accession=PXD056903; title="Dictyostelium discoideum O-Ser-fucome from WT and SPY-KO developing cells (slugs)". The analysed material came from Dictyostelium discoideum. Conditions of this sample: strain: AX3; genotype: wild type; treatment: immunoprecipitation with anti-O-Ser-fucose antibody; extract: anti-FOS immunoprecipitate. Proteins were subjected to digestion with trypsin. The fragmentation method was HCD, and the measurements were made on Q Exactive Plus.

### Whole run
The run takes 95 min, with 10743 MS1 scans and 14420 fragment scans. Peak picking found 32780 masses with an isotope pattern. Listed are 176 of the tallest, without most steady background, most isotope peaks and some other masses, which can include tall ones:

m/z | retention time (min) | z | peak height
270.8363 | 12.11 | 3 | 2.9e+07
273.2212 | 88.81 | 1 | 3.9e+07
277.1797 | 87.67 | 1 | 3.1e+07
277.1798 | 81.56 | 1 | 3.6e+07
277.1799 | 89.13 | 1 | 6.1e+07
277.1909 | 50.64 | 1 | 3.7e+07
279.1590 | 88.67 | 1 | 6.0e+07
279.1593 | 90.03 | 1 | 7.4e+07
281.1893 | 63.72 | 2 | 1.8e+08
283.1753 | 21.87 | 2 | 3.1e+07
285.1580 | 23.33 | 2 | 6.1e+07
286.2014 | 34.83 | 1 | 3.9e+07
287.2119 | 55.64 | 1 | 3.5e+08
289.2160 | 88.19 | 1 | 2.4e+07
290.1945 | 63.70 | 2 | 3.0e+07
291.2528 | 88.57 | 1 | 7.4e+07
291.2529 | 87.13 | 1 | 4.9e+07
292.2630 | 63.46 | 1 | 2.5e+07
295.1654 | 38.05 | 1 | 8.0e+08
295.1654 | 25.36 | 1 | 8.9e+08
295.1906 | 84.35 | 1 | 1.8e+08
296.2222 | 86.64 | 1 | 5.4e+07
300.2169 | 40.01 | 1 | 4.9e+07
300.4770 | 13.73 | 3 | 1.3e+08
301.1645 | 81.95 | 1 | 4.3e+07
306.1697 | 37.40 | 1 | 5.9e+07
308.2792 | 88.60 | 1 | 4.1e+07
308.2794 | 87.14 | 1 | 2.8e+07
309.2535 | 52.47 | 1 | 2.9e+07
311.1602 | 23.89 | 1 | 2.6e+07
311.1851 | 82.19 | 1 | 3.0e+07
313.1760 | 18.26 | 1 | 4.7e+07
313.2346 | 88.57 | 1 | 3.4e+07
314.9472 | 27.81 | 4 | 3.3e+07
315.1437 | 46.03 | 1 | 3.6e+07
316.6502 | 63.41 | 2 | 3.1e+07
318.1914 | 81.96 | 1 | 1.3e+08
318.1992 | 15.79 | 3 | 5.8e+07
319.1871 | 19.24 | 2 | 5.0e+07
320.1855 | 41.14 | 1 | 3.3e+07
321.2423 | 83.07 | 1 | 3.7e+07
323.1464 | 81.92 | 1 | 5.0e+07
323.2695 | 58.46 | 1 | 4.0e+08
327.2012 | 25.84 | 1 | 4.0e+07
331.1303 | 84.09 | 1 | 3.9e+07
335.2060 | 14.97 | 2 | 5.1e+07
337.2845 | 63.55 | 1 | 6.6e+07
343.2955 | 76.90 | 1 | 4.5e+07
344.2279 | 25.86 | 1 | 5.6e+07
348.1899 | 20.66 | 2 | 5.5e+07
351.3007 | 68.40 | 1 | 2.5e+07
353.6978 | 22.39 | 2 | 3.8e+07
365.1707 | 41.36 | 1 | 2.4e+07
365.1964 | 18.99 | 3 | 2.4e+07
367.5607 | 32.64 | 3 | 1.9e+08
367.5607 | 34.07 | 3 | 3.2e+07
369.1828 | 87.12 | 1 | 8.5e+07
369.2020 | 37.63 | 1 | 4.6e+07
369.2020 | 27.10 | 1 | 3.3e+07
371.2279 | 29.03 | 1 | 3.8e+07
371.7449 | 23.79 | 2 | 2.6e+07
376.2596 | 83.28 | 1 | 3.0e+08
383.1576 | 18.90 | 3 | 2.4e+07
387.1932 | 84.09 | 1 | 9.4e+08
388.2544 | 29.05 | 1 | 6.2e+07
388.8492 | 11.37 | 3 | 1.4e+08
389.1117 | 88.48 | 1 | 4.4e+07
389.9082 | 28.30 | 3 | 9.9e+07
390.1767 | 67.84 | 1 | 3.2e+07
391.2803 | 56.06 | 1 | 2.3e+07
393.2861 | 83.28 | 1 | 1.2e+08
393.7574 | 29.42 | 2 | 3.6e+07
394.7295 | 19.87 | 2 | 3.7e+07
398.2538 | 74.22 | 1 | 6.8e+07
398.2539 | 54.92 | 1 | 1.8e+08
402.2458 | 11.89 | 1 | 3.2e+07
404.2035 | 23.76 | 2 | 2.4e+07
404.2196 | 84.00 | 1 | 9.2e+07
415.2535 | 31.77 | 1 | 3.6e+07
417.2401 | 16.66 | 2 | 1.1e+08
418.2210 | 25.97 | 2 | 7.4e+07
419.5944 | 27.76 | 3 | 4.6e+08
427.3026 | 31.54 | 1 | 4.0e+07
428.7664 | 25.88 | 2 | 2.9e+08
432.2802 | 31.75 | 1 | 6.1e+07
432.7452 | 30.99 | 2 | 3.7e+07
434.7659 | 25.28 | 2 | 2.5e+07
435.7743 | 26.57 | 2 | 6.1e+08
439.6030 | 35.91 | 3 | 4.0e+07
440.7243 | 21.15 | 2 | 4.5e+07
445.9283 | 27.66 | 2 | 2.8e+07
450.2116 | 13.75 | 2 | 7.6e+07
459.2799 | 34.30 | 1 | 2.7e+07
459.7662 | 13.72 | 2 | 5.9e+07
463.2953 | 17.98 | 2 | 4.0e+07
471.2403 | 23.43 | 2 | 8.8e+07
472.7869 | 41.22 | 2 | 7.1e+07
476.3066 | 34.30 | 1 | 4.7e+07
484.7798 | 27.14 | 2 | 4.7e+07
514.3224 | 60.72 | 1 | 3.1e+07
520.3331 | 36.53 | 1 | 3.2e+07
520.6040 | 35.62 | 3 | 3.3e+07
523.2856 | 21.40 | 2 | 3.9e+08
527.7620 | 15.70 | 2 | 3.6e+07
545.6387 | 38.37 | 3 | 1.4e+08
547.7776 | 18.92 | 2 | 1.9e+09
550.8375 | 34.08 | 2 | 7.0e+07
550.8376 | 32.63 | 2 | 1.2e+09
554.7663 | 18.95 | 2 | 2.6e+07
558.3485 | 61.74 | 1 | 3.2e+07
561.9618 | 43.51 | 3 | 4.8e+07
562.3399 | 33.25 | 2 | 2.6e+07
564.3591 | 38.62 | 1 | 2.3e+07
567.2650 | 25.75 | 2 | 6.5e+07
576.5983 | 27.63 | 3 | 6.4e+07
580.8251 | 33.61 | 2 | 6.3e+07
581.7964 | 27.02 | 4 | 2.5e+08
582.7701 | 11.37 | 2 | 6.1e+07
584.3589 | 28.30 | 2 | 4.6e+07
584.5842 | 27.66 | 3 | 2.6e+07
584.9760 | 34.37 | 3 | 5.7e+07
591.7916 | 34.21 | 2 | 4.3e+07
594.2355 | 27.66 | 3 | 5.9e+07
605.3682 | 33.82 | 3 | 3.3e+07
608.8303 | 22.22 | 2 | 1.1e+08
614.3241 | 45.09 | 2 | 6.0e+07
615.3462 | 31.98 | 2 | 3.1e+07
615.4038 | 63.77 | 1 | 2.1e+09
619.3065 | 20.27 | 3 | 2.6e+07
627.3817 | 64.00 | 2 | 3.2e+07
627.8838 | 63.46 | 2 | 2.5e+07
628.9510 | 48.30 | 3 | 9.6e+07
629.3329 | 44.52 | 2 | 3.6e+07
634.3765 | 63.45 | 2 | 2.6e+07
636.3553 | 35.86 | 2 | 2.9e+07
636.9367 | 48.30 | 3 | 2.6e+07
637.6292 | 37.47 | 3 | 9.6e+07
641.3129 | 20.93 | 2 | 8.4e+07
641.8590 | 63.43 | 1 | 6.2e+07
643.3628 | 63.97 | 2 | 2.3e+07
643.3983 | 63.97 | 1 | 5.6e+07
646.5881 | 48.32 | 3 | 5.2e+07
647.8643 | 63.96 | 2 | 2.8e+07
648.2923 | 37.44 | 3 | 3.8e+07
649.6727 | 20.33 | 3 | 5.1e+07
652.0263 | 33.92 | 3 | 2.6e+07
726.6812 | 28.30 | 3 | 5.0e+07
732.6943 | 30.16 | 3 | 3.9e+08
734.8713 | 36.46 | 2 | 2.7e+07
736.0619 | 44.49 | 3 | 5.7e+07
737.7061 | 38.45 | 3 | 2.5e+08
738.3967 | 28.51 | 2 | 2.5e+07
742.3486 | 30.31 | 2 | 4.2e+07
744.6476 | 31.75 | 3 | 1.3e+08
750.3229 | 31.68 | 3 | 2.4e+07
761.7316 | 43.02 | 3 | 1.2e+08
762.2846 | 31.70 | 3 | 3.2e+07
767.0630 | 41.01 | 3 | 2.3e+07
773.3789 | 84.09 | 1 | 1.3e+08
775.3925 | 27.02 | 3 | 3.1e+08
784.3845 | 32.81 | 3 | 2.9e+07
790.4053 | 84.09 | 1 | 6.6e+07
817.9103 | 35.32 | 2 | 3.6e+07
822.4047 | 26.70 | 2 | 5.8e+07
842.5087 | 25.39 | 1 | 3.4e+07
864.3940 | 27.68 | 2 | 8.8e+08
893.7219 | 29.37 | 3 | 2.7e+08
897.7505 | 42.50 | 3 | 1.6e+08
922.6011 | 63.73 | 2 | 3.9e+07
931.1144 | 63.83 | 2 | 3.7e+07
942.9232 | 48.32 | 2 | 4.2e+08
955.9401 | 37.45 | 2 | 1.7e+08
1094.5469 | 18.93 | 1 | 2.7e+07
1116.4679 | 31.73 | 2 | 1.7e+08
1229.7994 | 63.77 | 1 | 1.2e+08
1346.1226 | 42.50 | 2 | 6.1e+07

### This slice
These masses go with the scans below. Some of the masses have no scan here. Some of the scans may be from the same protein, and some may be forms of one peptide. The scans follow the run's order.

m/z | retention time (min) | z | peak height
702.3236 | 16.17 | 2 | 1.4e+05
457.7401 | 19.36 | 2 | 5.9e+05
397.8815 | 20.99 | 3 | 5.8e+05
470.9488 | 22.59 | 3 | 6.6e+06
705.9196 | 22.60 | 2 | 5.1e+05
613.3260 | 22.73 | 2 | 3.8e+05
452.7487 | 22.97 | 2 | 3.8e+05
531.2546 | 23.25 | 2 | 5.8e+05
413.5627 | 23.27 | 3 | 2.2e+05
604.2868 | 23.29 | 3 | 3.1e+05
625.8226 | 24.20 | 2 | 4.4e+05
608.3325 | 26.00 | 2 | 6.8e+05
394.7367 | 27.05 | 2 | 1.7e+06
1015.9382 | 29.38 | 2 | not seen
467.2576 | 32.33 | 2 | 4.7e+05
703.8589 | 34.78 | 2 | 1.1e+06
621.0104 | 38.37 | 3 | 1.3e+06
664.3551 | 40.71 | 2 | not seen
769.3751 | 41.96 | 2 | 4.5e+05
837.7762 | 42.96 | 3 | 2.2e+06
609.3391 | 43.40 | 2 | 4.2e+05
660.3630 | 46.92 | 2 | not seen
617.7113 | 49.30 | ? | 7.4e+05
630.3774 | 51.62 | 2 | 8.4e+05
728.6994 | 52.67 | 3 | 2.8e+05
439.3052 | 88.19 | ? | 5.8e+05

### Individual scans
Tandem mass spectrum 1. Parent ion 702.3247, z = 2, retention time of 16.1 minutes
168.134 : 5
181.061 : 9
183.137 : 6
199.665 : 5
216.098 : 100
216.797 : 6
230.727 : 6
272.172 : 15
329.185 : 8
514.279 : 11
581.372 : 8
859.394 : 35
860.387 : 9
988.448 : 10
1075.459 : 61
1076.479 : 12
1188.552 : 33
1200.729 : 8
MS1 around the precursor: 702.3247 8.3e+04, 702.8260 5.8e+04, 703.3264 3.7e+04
Assignments: 272.172: y2 +PR, 514.279: y4 +NQ, 859.394: y7 +SEE, 988.448: y8 +E, 1075.459: y9 +S, 1188.552: y10 +I, 216.098: b2 +SQ, 329.185: b3 +I
Call: SQISESEENQPR (prob. 99%)
From: Uncharacterized protein (DDB_G0270026, Q55CK0)

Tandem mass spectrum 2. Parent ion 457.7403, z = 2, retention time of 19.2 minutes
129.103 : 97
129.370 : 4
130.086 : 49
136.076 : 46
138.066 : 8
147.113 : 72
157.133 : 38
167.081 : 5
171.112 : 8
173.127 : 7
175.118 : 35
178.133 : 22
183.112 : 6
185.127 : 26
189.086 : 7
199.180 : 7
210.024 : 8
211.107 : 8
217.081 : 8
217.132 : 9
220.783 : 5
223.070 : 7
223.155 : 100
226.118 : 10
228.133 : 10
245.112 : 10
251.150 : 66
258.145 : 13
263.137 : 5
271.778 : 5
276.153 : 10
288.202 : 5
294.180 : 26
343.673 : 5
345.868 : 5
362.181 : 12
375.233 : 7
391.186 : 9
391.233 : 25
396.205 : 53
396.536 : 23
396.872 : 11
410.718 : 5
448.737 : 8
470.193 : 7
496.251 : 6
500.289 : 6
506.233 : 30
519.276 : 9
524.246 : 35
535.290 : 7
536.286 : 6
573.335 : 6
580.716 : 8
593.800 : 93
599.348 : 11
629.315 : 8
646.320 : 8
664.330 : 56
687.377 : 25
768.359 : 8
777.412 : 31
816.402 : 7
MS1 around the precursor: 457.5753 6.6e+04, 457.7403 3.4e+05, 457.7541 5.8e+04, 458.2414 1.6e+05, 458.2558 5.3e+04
Assignments: 147.113: y1 +K, 294.180: y2 +F, 391.233: y3 +P, 535.290: y5 +GS, 664.330: y6 +E, 777.412: y7 +I, 251.150: b2 +HI, 524.246: b5 +EGS, 768.359: b7 +PF, 129.103: y1-H2O, 130.086: y1-NH3, 646.320: y6-H2O, 362.181: b3-H2O, 506.233: b5-H2O, 223.155: a2, 496.251: a5, 448.737: precursor-H2O++
Call: HIEGSPFK (prob. 99%)
From: Gelation factor (abpC, P13466)

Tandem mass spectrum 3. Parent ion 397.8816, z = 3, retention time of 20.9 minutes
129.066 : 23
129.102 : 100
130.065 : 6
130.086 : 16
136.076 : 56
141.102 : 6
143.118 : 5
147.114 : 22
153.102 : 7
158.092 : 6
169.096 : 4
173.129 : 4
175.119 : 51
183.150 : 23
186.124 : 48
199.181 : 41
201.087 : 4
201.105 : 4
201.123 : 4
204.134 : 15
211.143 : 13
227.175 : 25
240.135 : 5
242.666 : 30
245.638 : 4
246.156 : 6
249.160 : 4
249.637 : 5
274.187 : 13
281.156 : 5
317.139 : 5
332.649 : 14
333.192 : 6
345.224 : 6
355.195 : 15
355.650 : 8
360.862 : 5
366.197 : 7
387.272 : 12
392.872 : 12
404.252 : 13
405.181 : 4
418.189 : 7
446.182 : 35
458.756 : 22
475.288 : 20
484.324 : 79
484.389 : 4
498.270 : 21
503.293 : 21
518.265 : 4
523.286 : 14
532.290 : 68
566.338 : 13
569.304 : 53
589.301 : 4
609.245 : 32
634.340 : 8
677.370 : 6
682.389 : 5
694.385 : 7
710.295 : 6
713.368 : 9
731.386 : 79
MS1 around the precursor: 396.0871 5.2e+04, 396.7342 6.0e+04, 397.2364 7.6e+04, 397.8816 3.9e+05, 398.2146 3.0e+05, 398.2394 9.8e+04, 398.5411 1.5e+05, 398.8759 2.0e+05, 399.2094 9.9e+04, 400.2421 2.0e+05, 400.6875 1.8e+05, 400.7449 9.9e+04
Assignments: 175.119: y1 +R, 246.156: y2 +A, 345.224: y3 +V, 503.293: y5 +GT, 634.340: y6 +M, 731.386: y7 +P, 366.197: y7++, 458.756: y9++ +GK, 532.290: y10++ +F, 355.195: y10+++, 129.066: b2 +GA, 158.092: y1-NH3, 523.286: y10-H2O++, 333.192: internal FGK
Call: GAFGKPMGTVAR (prob. 99%)
From: Large ribosomal subunit protein uL16 (rpl10, Q54J69)

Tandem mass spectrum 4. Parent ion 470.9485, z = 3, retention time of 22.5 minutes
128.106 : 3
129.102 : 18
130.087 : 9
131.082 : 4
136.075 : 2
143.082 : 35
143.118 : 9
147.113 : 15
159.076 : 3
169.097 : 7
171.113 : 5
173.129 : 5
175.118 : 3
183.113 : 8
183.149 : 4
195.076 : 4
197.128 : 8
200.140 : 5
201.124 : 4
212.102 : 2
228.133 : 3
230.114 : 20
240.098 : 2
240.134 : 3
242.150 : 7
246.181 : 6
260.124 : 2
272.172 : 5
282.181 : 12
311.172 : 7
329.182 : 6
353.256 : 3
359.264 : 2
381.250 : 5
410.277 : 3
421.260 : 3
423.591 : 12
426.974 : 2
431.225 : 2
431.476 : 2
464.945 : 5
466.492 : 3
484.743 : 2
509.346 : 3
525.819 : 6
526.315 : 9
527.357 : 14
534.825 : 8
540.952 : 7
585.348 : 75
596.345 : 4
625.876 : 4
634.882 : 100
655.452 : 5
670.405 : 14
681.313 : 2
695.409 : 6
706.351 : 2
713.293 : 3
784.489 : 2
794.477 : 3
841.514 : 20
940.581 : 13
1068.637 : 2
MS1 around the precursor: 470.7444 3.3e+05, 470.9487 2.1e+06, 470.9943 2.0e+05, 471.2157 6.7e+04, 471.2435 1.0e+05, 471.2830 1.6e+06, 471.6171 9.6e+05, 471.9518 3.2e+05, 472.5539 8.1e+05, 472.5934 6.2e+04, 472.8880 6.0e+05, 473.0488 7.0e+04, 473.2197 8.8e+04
Assignments: 147.113: y1 +K, 246.181: y2 +V, 359.264: y3 +L, 527.357: y5 +PA, 655.452: y6 +K, 784.489: y7 +E, 841.514: y8 +G, 421.260: y8++, 940.581: y9 +V, 1068.637: y10 +Q, 534.825: y10++, 585.348: y11++ +T, 634.882: y12++ +V, 423.591: y12+++, 670.405: y13++ +A, 143.082: b2 +AA, 242.150: b3 +V, 129.102: y1-H2O, 130.087: y1-NH3, 525.819: y10-H2O++, 526.315: y10-NH3++, 625.876: y12-H2O++, 464.945: precursor-H2O+++, 143.118: internal AV-CO, 169.097: internal PA, 171.113: internal AV, 173.129: internal VT-CO, 183.113: internal VT-H2O, 200.140: internal QV-CO, 201.124: internal VT, 212.102: internal TQ-H2O, 228.133: internal QV, 230.114: internal TQ, 282.181: internal PAL, 311.172: internal VTQ-H2O, 329.182: internal VTQ, 381.250: internal PALV, 410.277: internal KPAL
Call: AAVTQVGEKPALVK (prob. 99%)
From: Small ribosomal subunit protein uS19 (rps15, Q54N17)

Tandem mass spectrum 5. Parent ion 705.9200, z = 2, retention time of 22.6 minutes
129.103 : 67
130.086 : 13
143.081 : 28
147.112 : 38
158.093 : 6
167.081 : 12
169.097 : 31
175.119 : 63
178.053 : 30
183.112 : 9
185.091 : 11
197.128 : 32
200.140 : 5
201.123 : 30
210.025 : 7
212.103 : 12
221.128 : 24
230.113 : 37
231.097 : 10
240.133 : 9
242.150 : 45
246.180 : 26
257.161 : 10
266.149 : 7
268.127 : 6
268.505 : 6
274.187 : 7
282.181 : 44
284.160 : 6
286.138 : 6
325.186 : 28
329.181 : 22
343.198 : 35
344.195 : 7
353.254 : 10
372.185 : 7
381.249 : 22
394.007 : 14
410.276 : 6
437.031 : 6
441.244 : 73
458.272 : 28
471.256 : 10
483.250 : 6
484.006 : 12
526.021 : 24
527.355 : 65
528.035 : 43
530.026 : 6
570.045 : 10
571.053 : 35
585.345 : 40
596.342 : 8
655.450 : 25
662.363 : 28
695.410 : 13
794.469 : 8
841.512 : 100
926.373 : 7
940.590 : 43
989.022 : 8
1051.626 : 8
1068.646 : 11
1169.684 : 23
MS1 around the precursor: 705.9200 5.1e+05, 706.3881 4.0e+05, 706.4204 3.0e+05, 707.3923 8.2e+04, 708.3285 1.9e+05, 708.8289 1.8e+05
Same neutral mass as scan 4, at another charge and at about the same time. Shared peaks include scan 4's y1, y2, y5, y6, y8, y9, y10 and y11++.
Assignments: 147.112: y1 +K, 246.180: y2 +V, 527.355: y5 +PAL, 655.450: y6 +K, 841.512: y8 +GE, 940.590: y9 +V, 1068.646: y10 +Q, 1169.684: y11 +T, 585.345: y11++, 143.081: b2 +AA, 242.150: b3 +V, 343.198: b4 +T, 471.256: b5 +Q, 129.103: y1-H2O, 130.086: y1-NH3, 1051.626: y10-NH3, 325.186: b4-H2O, 268.127: internal VGE-H2O, 282.181: internal PAL, 286.138: internal VGE, 329.181: internal VTQ, 381.249: internal PALV, 410.276: internal KPAL
Call: AAVTQVGEKPALVK (prob. 99%)
From: Small ribosomal subunit protein uS19 (rps15, Q54N17)

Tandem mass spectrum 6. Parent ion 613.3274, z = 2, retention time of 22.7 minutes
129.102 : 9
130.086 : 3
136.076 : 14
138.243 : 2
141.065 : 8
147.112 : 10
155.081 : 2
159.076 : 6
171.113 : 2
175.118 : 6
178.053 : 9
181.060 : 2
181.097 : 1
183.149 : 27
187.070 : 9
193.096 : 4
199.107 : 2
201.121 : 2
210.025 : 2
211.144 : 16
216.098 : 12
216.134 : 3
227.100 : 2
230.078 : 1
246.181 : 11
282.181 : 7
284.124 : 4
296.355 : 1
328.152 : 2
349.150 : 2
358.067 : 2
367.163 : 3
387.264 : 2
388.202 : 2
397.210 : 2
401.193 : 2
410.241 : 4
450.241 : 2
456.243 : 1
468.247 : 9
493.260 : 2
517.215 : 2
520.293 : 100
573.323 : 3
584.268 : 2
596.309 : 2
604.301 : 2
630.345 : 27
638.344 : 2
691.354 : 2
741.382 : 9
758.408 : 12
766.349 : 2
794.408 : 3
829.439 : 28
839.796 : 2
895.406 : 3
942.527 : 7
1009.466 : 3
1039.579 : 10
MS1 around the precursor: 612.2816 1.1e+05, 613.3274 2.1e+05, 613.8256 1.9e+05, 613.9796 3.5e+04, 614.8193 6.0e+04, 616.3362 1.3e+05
Assignments: 147.112: y1 +K, 246.181: y2 +V, 573.323: y5 +PTE, 630.345: y6 +G, 758.408: y7 +Q, 829.439: y8 +A, 942.527: y9 +L, 1039.579: y10 +P, 520.293: y10++, 187.070: b2 +GE, 284.124: b3 +P, 397.210: b4 +L, 468.247: b5 +A, 596.309: b6 +Q, 129.102: y1-H2O, 130.086: y1-NH3, 741.382: y7-NH3, 450.241: b5-H2O, 159.076: a2, 155.081: internal GP, 171.113: internal PT-CO, 181.097: internal PT-H2O, 183.149: internal PL-CO, 199.107: internal PT, 211.144: internal PL, 282.181: internal PLA, 328.152: internal PTE, 410.241: internal PLAQ
Call: GEPLAQGPTEVK (prob. 99%)
From: Gelation factor (abpC, P13466)

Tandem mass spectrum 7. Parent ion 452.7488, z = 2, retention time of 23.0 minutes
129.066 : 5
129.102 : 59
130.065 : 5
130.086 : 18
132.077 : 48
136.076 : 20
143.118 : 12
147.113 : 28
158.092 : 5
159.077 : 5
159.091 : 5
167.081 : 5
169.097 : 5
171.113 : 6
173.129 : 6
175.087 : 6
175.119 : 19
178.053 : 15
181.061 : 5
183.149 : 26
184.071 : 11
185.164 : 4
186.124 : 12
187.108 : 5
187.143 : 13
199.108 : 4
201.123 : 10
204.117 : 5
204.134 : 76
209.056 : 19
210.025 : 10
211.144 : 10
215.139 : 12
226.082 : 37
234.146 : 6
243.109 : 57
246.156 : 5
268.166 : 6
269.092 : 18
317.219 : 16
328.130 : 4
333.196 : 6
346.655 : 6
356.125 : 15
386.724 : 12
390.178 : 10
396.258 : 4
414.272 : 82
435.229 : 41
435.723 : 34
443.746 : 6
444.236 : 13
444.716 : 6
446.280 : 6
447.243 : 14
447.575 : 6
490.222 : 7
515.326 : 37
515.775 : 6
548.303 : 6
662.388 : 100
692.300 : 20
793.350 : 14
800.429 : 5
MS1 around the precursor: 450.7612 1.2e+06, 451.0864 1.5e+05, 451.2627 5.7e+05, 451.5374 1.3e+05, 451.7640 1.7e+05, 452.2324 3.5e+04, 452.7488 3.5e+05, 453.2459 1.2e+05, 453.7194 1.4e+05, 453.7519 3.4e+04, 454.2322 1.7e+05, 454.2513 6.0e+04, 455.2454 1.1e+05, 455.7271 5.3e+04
Assignments: 147.113: y1 +K, 204.134: y2 +G, 317.219: y3 +I, 414.272: y4 +P, 662.388: y6 +FT, 243.109: b2 +NQ, 390.178: b3 +F, 129.102: y1-H2O, 130.086: y1-NH3, 186.124: y2-H2O, 187.108: y2-NH3, 396.258: y4-H2O, 386.724: y7-H2O++, 226.082: b2-NH3, 443.746: precursor-H2O++, 444.236: precursor-NH3++, 143.118: internal IG-CO, 171.113: internal IG, 183.149: internal PI-CO, 199.108: internal TP, 211.144: internal PI, 268.166: internal PIG
Call: NQFTPIGK (prob. 99%)
From: Large ribosomal subunit protein bL21m (mrpl21, Q54IF0)

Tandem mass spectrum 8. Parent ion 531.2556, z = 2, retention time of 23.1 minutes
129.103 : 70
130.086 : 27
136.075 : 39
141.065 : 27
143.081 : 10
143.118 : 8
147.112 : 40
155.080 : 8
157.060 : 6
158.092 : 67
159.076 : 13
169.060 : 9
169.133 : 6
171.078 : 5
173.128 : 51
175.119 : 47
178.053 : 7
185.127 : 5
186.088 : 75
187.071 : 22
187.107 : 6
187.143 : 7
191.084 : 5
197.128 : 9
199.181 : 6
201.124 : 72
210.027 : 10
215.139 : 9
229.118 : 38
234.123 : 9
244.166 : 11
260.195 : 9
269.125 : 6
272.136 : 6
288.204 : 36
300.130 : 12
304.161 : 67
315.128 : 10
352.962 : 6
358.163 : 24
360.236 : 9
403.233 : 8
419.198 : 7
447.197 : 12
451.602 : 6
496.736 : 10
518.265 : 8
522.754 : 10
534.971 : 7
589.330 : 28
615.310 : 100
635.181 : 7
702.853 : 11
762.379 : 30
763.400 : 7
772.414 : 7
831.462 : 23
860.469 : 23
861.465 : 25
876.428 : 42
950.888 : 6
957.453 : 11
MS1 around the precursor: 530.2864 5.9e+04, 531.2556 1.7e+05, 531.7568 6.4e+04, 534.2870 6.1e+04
Assignments: 175.119: y1 +R, 304.161: y2 +E, 615.310: y5 +PVD, 762.379: y6 +F, 876.428: y7 +N, 186.088: b2 +NA, 300.130: b3 +N, 447.197: b4 +F, 169.060: b2-NH3, 158.092: a2, 272.136: a3
Call: NANFPVDER (prob. 99%)
From: Uridine phosphorylase (udpB, Q54UM3)

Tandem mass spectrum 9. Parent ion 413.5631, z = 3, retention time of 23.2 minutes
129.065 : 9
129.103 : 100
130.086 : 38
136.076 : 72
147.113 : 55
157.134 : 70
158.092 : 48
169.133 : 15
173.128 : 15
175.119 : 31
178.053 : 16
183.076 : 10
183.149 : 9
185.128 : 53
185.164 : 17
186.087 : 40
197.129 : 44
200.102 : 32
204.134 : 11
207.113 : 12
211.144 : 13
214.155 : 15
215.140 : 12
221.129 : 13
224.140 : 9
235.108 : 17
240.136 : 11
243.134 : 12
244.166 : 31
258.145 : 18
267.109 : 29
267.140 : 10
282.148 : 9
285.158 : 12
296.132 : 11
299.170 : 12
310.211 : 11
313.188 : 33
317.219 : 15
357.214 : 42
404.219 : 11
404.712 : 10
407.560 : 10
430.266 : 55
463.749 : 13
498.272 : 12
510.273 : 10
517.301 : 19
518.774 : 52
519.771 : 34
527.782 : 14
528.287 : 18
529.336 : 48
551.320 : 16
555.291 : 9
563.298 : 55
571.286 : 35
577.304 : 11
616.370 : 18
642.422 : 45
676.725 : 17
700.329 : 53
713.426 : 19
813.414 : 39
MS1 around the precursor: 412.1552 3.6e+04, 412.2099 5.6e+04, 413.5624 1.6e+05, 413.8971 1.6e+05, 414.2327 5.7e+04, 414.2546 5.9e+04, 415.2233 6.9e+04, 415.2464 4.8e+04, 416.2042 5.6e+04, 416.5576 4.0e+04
Assignments: 147.113: y1 +K, 207.113: y3++ +HE, 571.286: y5 +SA, 700.329: y6 +E, 813.414: y7 +L, 463.749: y8++ +L, 527.782: y9++ +Q, 563.298: y10++ +A, 185.128: b2 +LA, 313.188: b3 +Q, 129.103: y1-H2O, 130.086: y1-NH3, 258.145: y2-H2O, 518.774: y9-H2O++, 157.134: a2, 407.560: precursor-H2O+++, 528.287: y9++ M+1
Call: LAQLLESAHEK (prob. 99%)
From: Transketolase (tkt-1, Q556J0)

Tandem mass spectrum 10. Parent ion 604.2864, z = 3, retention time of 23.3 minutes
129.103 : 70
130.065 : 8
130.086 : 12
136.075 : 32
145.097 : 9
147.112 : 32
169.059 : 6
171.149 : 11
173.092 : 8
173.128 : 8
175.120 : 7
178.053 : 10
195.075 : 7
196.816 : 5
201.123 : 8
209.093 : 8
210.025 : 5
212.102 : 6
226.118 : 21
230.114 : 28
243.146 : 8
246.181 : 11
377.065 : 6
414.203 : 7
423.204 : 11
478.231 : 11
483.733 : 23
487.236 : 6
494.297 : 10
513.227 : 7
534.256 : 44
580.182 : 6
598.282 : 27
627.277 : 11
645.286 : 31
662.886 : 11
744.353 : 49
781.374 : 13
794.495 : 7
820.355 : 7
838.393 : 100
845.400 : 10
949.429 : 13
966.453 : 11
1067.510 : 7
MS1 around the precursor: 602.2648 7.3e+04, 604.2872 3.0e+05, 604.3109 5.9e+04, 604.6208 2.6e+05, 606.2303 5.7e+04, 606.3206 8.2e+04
Assignments: 147.112: y1 +K, 246.181: y2 +V, 494.297: y4 +FT, 781.374: y7 +GDD, 838.393: y8 +G, 966.453: y9 +Q, 483.733: y9++, 1067.510: y10 +T, 534.256: y10++, 243.146: b2 +NK, 645.286: b6, 744.353: b7 +V, 845.400: b8 +T, 423.204: b8++, 487.236: b9++ +Q, 129.103: y1-H2O, 130.086: y1-NH3, 949.429: y9-NH3, 226.118: b2-NH3, 627.277: b6-H2O, 414.203: b8-H2O++, 478.231: b9-H2O++, 598.282: precursor-H2O+++, 173.128: internal TV-CO, 201.123: internal TV, 212.102: internal TQ-H2O, 230.114: internal TQ
Call: NKDGETVTQGGDDFTVK (prob. 99%)
From: Gelation factor (abpC, P13466)

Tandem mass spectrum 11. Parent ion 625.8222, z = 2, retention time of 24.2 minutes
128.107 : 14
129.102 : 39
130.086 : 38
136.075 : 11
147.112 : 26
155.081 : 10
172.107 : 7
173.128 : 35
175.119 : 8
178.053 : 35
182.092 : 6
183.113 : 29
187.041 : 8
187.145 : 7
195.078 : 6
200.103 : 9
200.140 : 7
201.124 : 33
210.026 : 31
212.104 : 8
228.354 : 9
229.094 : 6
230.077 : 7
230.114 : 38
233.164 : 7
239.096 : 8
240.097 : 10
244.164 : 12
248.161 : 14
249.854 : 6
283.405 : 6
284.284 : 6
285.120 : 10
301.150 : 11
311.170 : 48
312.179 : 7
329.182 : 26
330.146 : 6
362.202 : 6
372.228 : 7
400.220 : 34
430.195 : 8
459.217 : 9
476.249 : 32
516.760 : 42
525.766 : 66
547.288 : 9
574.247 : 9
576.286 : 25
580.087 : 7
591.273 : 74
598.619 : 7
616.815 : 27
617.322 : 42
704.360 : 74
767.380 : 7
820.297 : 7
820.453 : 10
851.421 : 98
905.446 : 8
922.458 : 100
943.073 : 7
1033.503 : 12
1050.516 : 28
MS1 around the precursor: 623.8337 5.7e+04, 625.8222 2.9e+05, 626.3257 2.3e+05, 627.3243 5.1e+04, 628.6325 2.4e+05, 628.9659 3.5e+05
Assignments: 147.112: y1 +K, 248.161: y2 +T, 362.202: y3 +N, 476.249: y4 +N, 591.273: y5 +D, 704.360: y6 +L, 851.421: y7 +F, 922.458: y8 +A, 1050.516: y9 +Q, 525.766: y9++, 576.286: y10++ +T, 201.124: b2 +VT, 329.182: b3 +Q, 400.220: b4 +A, 547.288: b5 +F, 129.102: y1-H2O, 130.086: y1-NH3, 459.217: y4-NH3, 574.247: y5-NH3, 905.446: y8-NH3, 1033.503: y9-NH3, 516.760: y9-H2O++, 183.113: b2-H2O, 311.170: b3-H2O, 173.128: a2, 616.815: precursor-H2O++, 172.107: internal QA-CO, 200.103: internal QA, 212.104: internal TQ-H2O, 229.094: internal NN, 230.077: internal DN, 230.114: internal TQ, 301.150: internal TQA
Call: VTQAFLDNNTK (prob. 99%)
From: Uridine phosphorylase (udpB, Q54UM3)

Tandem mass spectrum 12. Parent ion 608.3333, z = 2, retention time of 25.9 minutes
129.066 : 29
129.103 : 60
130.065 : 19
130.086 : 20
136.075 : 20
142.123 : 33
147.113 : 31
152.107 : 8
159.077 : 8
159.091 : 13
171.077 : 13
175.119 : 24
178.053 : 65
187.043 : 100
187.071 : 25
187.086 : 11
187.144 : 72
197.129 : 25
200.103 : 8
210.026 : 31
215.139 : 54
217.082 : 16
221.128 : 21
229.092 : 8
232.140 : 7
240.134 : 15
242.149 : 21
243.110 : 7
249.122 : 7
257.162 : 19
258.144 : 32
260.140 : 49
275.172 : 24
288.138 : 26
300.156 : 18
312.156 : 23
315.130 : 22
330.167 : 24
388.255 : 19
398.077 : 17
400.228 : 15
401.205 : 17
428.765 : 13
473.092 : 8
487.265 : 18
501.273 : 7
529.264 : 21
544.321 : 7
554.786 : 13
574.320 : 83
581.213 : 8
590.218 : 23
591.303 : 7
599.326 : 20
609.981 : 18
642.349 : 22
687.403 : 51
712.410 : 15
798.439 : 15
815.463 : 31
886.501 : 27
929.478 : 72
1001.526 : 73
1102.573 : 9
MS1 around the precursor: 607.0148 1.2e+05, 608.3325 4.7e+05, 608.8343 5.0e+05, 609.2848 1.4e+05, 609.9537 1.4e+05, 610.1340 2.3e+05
Assignments: 147.113: y1 +K, 275.172: y2 +Q, 388.255: y3 +I, 574.320: y5 +GE, 687.403: y6 +I, 815.463: y7 +Q, 886.501: y8 +A, 1001.526: y9 +D, 501.273: y9++, 1102.573: y10 +T, 215.139: b2 +LT, 330.167: b3 +D, 401.205: b4 +A, 529.264: b5 +Q, 642.349: b6 +I, 129.103: y1-H2O, 130.086: y1-NH3, 257.162: y2-H2O, 258.144: y2-NH3, 798.439: y7-NH3, 197.129: b2-H2O, 312.156: b3-H2O, 187.144: a2, 599.326: precursor-H2O++, 159.077: internal DA-CO, 187.071: internal DA, 200.103: internal AQ, 217.082: internal TD, 242.149: internal QI, 300.156: internal IGE, 315.130: internal DAQ
Call: LTDAQIGEIQK (prob. 99%)
From: Uncharacterized protein (DDB_G0270026, Q55CK0)

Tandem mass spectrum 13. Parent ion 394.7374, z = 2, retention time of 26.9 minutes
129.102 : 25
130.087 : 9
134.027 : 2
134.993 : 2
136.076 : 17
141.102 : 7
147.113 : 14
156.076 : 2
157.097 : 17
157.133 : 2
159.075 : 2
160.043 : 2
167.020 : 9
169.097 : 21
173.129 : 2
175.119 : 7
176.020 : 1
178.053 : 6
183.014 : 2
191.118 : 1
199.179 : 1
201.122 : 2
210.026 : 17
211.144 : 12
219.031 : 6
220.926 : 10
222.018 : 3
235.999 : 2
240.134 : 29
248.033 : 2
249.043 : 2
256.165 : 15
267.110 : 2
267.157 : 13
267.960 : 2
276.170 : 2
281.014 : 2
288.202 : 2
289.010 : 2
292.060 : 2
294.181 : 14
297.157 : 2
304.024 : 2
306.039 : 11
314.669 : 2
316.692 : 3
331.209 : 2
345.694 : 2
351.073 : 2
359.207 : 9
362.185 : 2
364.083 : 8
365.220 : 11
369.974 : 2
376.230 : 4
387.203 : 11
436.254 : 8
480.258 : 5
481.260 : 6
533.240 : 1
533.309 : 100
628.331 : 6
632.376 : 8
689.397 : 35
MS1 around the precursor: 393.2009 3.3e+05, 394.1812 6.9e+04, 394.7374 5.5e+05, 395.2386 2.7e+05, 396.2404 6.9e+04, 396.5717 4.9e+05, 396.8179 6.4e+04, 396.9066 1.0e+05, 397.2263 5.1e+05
Assignments: 147.113: y1 +K, 294.181: y2 +F, 365.220: y3 +A, 436.254: y4 +A, 533.309: y5 +P, 267.157: y5++, 632.376: y6 +V, 316.692: y6++, 689.397: y7 +G, 157.097: b2 +VG, 256.165: b3 +V, 130.087: y1-NH3, 276.170: y2-H2O, 129.102: a2, 141.102: internal PA-CO, 169.097: internal PA, 240.134: internal PAA, 387.203: internal PAAF
Call: VGVPAAFK (prob. 99%)
From: Gelation factor (abpC, P13466)

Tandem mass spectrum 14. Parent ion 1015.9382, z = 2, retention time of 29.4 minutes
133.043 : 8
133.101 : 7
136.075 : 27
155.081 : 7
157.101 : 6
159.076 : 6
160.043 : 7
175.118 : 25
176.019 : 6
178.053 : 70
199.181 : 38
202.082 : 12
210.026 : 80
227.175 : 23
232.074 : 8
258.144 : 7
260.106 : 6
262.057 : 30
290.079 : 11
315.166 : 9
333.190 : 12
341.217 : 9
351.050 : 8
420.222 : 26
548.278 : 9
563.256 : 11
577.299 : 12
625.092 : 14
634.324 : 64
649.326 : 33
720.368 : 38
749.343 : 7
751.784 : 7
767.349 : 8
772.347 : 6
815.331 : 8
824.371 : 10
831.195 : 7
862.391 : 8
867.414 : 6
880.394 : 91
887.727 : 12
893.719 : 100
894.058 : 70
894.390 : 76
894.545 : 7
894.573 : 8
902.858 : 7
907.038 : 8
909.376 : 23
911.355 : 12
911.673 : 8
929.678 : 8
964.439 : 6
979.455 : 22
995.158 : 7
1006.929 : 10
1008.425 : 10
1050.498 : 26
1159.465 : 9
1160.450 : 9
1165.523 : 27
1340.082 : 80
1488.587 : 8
Assignments: 577.299: y5, 634.324: y6 +G, 749.343: y7 +D, 909.376: y8 +C[+57.0215], 1159.465: y10 +SY, 1488.587: y13 +SQN, 902.858: y16++ +NSD, 227.175: b2 +IL, 341.217: b3 +N, 258.144: y2-H2O, 199.181: a2, 1006.929: precursor-H2O++, 133.043: imm C(cam), 136.075: imm Y
Call: ILNSDSQNSYC[+57.0215]DGPGFEK (prob. 90%)
From: Gelation factor (abpC, P13466)

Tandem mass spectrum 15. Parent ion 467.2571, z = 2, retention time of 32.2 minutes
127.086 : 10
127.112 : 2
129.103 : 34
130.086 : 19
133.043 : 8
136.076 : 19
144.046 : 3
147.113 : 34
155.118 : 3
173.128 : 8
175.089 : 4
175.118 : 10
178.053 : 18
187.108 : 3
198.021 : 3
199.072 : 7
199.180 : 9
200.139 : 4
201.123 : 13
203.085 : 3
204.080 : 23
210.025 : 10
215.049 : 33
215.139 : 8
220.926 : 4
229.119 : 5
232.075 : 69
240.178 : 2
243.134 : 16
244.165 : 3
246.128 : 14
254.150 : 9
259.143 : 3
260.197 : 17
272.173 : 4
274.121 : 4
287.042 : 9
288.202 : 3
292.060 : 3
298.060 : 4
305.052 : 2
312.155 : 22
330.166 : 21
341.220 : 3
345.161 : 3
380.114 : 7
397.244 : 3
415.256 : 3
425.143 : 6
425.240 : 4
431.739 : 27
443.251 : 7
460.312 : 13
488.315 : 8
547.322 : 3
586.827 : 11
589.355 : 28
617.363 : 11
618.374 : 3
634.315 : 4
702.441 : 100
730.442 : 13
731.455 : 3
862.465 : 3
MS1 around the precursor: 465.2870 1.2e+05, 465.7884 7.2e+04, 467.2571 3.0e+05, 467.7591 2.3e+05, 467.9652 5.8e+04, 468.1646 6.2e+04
Assignments: 147.113: y1 +K, 260.197: y2 +I, 460.312: y4 +SL, 589.355: y5 +E, 702.441: y6 +L, 862.465: y7 +C[+57.0215], 431.739: y7++, 232.075: b2 +AC[+57.0215], 345.161: b3 +L, 129.103: y1-H2O, 130.086: y1-NH3, 204.080: a2, 173.128: internal SL-CO, 201.123: internal SL, 215.139: internal LE-CO, 243.134: internal LE, 246.128: internal C[+57.0215]L-CO, 274.121: internal C[+57.0215]L, 312.155: internal LES-H2O, 330.166: internal LES, 443.251: internal LESL, 133.043: imm C(cam)
Call: AC[+57.0215]LESLIK (prob. 99%)
From: Uridine phosphorylase (udpB, Q54UM3)

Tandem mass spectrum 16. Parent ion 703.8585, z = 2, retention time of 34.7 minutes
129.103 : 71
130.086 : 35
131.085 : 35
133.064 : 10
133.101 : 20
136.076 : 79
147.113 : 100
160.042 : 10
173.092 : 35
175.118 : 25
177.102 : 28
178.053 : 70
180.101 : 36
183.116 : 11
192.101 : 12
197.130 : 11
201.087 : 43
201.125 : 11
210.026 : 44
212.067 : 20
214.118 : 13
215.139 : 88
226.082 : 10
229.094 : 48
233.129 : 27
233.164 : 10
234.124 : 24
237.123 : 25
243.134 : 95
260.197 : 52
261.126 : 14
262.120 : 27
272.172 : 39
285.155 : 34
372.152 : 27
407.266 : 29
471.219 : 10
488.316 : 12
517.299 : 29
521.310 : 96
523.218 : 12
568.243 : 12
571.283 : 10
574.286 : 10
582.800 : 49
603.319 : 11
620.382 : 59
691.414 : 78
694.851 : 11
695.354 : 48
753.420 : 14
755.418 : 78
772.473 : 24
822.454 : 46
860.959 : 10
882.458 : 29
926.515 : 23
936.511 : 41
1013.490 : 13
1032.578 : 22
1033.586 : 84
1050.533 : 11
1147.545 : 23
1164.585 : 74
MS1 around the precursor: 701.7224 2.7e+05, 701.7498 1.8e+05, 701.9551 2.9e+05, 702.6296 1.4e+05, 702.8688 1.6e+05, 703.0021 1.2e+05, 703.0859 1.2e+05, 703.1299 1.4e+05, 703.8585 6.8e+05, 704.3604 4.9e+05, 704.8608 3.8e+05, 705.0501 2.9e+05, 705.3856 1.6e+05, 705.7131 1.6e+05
Assignments: 147.113: y1 +K, 260.197: y2 +I, 407.266: y3 +F, 521.310: y4 +N, 620.382: y5 +V, 691.414: y6 +A, 822.454: y7 +M, 1050.533: y9 +NN, 1164.585: y10 +N, 582.800: y10++, 243.134: b2 +IE, 471.219: b4 +NN, 129.103: y1-H2O, 130.086: y1-NH3, 1147.545: y10-NH3, 574.286: y10-NH3++, 568.243: b5-NH3, 215.139: a2, 694.851: precursor-H2O++, 695.354: precursor-NH3++, 214.118: internal VN, 229.094: internal NN, 234.124: internal NF-CO, 262.120: internal NF, 285.155: internal AVN
Call: IENNNMAVNFIK (prob. 99%)
From: Gelation factor (abpC, P13466)

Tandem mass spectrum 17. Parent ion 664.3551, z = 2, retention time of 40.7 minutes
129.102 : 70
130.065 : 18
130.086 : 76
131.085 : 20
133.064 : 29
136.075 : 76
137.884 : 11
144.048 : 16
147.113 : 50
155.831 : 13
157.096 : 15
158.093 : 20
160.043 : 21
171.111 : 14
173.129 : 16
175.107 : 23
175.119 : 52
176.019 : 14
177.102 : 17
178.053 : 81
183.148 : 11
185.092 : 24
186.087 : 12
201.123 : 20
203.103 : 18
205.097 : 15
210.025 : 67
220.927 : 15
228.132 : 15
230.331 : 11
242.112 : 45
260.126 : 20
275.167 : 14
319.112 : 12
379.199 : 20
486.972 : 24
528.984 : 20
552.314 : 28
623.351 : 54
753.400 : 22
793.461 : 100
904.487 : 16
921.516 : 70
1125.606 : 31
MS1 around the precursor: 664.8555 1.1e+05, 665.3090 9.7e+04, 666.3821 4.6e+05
Assignments: 175.119: y1 +R, 552.314: y4 +TYI, 623.351: y5 +A, 793.461: y7 +GL, 921.516: y8 +Q, 1125.606: y10 +GF, 203.103: b2 +TT, 260.126: b3 +G, 158.093: y1-NH3, 904.487: y8-NH3, 185.092: b2-H2O, 242.112: b3-H2O, 175.107: a2, 171.111: internal GL, 177.102: internal GF-CO, 186.087: internal QG, 205.097: internal GF, 136.075: imm Y
Call: TTGFQGLATYIR (prob. 98%)
From: Large ribosomal subunit protein bL21m (mrpl21, Q54IF0)

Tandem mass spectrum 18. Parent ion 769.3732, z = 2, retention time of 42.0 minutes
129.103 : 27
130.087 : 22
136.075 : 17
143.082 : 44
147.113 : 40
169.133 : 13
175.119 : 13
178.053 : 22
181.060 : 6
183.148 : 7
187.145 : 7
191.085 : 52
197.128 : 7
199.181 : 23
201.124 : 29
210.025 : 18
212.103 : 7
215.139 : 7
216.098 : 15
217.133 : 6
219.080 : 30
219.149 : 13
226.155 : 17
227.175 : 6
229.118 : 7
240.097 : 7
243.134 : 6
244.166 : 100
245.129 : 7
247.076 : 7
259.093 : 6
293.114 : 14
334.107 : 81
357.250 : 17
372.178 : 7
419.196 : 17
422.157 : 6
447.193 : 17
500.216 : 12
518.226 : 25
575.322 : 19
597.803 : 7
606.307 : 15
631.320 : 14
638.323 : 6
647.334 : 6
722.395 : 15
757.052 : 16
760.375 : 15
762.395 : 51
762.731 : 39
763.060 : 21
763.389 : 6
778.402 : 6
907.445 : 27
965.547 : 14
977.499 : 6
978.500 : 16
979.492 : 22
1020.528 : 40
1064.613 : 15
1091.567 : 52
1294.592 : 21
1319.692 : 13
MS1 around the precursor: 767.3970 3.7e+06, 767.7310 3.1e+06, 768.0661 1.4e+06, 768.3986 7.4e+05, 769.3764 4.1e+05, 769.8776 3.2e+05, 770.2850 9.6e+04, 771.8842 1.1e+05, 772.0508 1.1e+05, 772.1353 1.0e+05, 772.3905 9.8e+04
Assignments: 147.113: y1 +K, 244.166: y2 +P, 357.250: y3 +I, 778.402: y6 +EYE, 907.445: y7 +E, 1020.528: y8 +L, 1091.567: y9 +A, 1319.692: y11 +DI, 219.080: b2 +SM, 334.107: b3 +D, 447.193: b4 +I, 518.226: b5 +A, 631.320: b6 +L, 1294.592: b11, 129.103: y1-H2O, 130.087: y1-NH3, 226.155: y2-H2O, 500.216: b5-H2O, 191.085: a2, 419.196: a4, 760.375: precursor-H2O++, 201.124: internal DI-CO, 215.139: internal LE-CO, 229.118: internal DI, 243.134: internal LE, 247.076: internal MD, 259.093: internal EE, 293.114: internal EY, 372.178: internal LEE, 422.157: internal EEY, 136.075: imm Y
Call: SMDIALEEYEIPK (prob. 99%)
From: Gelation factor (abpC, P13466)

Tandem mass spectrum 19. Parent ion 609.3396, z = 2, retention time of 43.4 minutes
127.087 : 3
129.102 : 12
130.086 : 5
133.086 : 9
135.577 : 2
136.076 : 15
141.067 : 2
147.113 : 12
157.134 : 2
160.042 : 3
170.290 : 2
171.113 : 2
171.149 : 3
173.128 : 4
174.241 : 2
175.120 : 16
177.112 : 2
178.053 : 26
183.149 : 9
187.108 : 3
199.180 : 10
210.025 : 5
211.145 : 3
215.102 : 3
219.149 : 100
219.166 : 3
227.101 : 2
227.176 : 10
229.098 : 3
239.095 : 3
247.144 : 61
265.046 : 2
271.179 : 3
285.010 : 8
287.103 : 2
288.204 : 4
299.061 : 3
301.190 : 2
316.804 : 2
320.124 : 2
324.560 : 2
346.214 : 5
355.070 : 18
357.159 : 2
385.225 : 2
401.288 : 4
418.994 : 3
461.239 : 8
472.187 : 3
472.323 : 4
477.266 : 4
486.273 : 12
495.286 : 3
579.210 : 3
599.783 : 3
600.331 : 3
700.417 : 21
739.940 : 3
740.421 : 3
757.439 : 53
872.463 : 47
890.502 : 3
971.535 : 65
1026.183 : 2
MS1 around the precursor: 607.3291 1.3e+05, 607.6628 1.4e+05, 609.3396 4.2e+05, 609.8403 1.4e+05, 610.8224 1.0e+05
Assignments: 175.120: y1 +R, 288.204: y2 +I, 401.288: y3 +I, 472.323: y4 +A, 700.417: y6 +PM, 757.439: y7 +G, 872.463: y8 +D, 971.535: y9 +V, 486.273: y9++, 247.144: b2 +FV, 346.214: b3 +V, 461.239: b4 +D, 271.179: y2-NH3, 740.421: y7-NH3, 477.266: y9-H2O++, 219.149: a2, 600.331: precursor-H2O++, 187.108: internal VD-CO, 199.180: internal II-CO, 215.102: internal VD, 227.176: internal II, 357.159: internal GPMA
Call: FVVDGPMAIIR (prob. 99%)
From: Uridine phosphorylase (udpB, Q54UM3)

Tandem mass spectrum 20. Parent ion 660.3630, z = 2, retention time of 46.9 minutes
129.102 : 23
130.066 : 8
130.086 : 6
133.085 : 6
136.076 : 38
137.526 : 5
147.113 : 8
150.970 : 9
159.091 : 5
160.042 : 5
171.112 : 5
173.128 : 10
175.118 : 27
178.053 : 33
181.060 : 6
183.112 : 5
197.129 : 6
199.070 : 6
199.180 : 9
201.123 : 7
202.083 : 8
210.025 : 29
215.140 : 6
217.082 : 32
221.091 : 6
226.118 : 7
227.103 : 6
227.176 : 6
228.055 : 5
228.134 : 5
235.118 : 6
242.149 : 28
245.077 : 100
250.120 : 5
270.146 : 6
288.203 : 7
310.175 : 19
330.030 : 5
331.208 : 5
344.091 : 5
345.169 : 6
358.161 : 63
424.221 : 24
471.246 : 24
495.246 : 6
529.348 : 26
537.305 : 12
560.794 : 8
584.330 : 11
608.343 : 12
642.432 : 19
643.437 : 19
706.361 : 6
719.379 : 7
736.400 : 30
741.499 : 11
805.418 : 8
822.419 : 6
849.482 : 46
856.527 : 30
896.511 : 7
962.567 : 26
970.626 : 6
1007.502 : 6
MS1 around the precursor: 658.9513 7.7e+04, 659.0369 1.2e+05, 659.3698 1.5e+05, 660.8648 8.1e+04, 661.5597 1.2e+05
Assignments: 147.113: y1 +K, 310.175: y2 +Y, 424.221: y3 +N, 537.305: y4 +L, 608.343: y5 +A, 736.400: y6 +Q, 849.482: y7 +L, 962.567: y8 +L, 245.077: b2 +DE, 358.161: b3 +L, 471.246: b4 +L, 584.330: b5 +L, 896.511: b8 +QAL, 129.102: y1-H2O, 130.086: y1-NH3, 719.379: y6-NH3, 217.082: a2, 199.180: internal LL-CO, 227.176: internal LL, 228.134: internal LN, 242.149: internal LQ, 136.076: imm Y
Call: DELLLQALNYK (prob. 99%)
From: Developmental protein PhdA (phdA, O76765)
Probable co-eluting peptide: HPQIETVSNLDVLQILR (3+), giving 175.118: y1, 235.118: b2, 288.203: y2, 529.348: y4, 642.432: y5, 741.499: y6, 805.418: b7, 856.527: y7

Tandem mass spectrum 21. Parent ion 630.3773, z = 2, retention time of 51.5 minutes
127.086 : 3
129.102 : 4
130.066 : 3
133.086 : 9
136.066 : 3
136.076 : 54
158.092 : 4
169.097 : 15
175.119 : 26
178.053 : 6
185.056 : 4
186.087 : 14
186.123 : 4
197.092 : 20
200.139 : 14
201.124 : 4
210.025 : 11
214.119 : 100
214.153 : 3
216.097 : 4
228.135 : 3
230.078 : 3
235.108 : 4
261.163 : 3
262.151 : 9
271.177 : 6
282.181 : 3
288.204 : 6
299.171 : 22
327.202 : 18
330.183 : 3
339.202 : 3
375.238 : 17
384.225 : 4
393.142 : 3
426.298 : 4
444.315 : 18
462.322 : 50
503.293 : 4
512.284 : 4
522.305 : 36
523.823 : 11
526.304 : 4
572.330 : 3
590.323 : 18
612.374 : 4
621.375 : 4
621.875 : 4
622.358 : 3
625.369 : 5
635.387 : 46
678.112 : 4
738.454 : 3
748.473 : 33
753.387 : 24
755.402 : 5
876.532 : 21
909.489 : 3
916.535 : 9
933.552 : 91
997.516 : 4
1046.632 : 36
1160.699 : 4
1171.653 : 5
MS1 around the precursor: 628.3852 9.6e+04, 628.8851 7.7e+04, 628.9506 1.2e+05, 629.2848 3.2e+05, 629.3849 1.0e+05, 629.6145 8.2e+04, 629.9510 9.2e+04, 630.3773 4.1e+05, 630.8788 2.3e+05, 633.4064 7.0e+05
Assignments: 175.119: y1 +R, 288.204: y2 +I, 375.238: y3 +S, 522.305: y4 +F, 635.387: y5 +I, 748.473: y6 +I, 876.532: y7 +Q, 933.552: y8 +G, 1046.632: y9 +I, 523.823: y9++, 214.119: b2 +VN, 327.202: b3 +I, 384.225: b4 +G, 512.284: b5 +Q, 625.369: b6 +I, 738.454: b7 +I, 158.092: y1-NH3, 271.177: y2-NH3, 916.535: y8-NH3, 572.330: y10-NH3++, 197.092: b2-NH3, 186.123: a2, 621.375: precursor-H2O++, 186.087: internal GQ, 200.139: internal NI-CO, 201.124: internal SI, 228.135: internal NI, 235.108: internal FS, 261.163: internal IF, 299.171: internal IGQ, 621.875: precursor-H2O++ M+1
Call: VNIGQIIFSIR (prob. 99%)
From: Large ribosomal subunit protein uL16 (rpl10, Q54J69)
Probable co-eluting peptide: NDYFSDFSGVYSQISR (3+), giving 230.078: b2, 262.151: y2, 393.142: b3, 503.293: y4, 590.323: y5, 753.387: y6

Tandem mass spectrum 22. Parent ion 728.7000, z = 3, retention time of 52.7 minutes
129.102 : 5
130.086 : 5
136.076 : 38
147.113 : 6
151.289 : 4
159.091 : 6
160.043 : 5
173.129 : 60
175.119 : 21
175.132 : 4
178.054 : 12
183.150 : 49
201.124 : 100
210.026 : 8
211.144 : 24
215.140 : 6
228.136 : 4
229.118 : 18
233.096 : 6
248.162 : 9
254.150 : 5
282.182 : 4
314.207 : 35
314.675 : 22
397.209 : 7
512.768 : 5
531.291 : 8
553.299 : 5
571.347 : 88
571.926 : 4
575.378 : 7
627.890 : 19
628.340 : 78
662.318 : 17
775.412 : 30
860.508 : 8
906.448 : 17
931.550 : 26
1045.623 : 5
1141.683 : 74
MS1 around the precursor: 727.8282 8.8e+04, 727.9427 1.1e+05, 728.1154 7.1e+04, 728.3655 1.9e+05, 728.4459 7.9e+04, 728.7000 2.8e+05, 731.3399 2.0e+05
Assignments: 175.119: y1 +R, 531.291: y5, 628.340: y6 +P, 314.675: y6++, 775.412: y7 +F, 906.448: y8 +M, 229.118: b2 +DL, 662.318: b6, 201.124: a2, 233.096: internal TM, 136.076: imm Y
Call: DLYGNVVLSGGTTMFPGIADR with an M+1 precursor (prob. 80%) or DLYGNVLLSGGSTMFPGIADR with an M+1 precursor (prob. 10%)
From: Major actin (act1, P07830) (or a close relative), if the peptide is right

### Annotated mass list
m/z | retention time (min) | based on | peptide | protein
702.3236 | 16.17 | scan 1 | SQISESEENQPR | Uncharacterized protein (Q55CK0)
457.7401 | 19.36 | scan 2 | HIEGSPFK | abpC
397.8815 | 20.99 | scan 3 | GAFGKPMGTVAR | rpl10
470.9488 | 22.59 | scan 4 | AAVTQVGEKPALVK | rps15
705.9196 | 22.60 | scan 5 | AAVTQVGEKPALVK | rps15
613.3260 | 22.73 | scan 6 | GEPLAQGPTEVK | abpC
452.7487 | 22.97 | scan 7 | NQFTPIGK | mrpl21
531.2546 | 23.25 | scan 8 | NANFPVDER | udpB
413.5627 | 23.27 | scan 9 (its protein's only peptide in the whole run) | LAQLLESAHEK | tkt-1 (rests on one peptide)
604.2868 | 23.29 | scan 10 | NKDGETVTQGGDDFTVK | abpC
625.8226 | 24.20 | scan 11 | VTQAFLDNNTK | udpB
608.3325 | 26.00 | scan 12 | LTDAQIGEIQK | Uncharacterized protein (Q55CK0)
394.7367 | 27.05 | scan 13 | VGVPAAFK | abpC
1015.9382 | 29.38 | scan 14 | ILNSDSQNSYC[+57.0215]DGPGFEK | abpC
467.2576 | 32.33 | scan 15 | AC[+57.0215]LESLIK | udpB
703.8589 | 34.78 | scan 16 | IENNNMAVNFIK | abpC
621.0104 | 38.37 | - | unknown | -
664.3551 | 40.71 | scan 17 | TTGFQGLATYIR | mrpl21
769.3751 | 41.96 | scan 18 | SMDIALEEYEIPK | abpC
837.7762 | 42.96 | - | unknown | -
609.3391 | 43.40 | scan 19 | FVVDGPMAIIR | udpB
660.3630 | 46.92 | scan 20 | DELLLQALNYK | phdA
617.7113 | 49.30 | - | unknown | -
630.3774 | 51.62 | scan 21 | VNIGQIIFSIR | rpl10
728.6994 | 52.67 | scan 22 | DLYGNVVLSGGTTMFPGIADR with an M+1 precursor (uncertain) | act1 (or a close relative), if the peptide is right
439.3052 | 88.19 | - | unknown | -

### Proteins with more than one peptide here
- Scans 1 and 12: 2 peptides of Uncharacterized protein (DDB_G0270026, Q55CK0). These scans cover residues 83-93 and 202-213 of its 265 residues.
- Scans 2, 6, 10, 13, 14, 16 and 18: 7 peptides of Gelation factor (abpC, P13466). These scans cover residues 72-83, 187-199, 366-373, 378-394, 434-463 and 827-834 of its 857 residues.
- Scans 3 and 21: 2 peptides of Large ribosomal subunit protein uL16 (rpl10, Q54J69). These scans cover residues 117-139 of its 217 residues.
- Scans 7 and 17: 2 peptides of Large ribosomal subunit protein bL21m (mrpl21, Q54IF0). These scans cover residues 52-59 and 146-157 of its 172 residues.
- Scans 8, 11, 15 and 19: 4 peptides of Uridine phosphorylase (udpB, Q54UM3). These scans cover residues 12-20, 99-109, 258-268 and 278-285 of its 289 residues.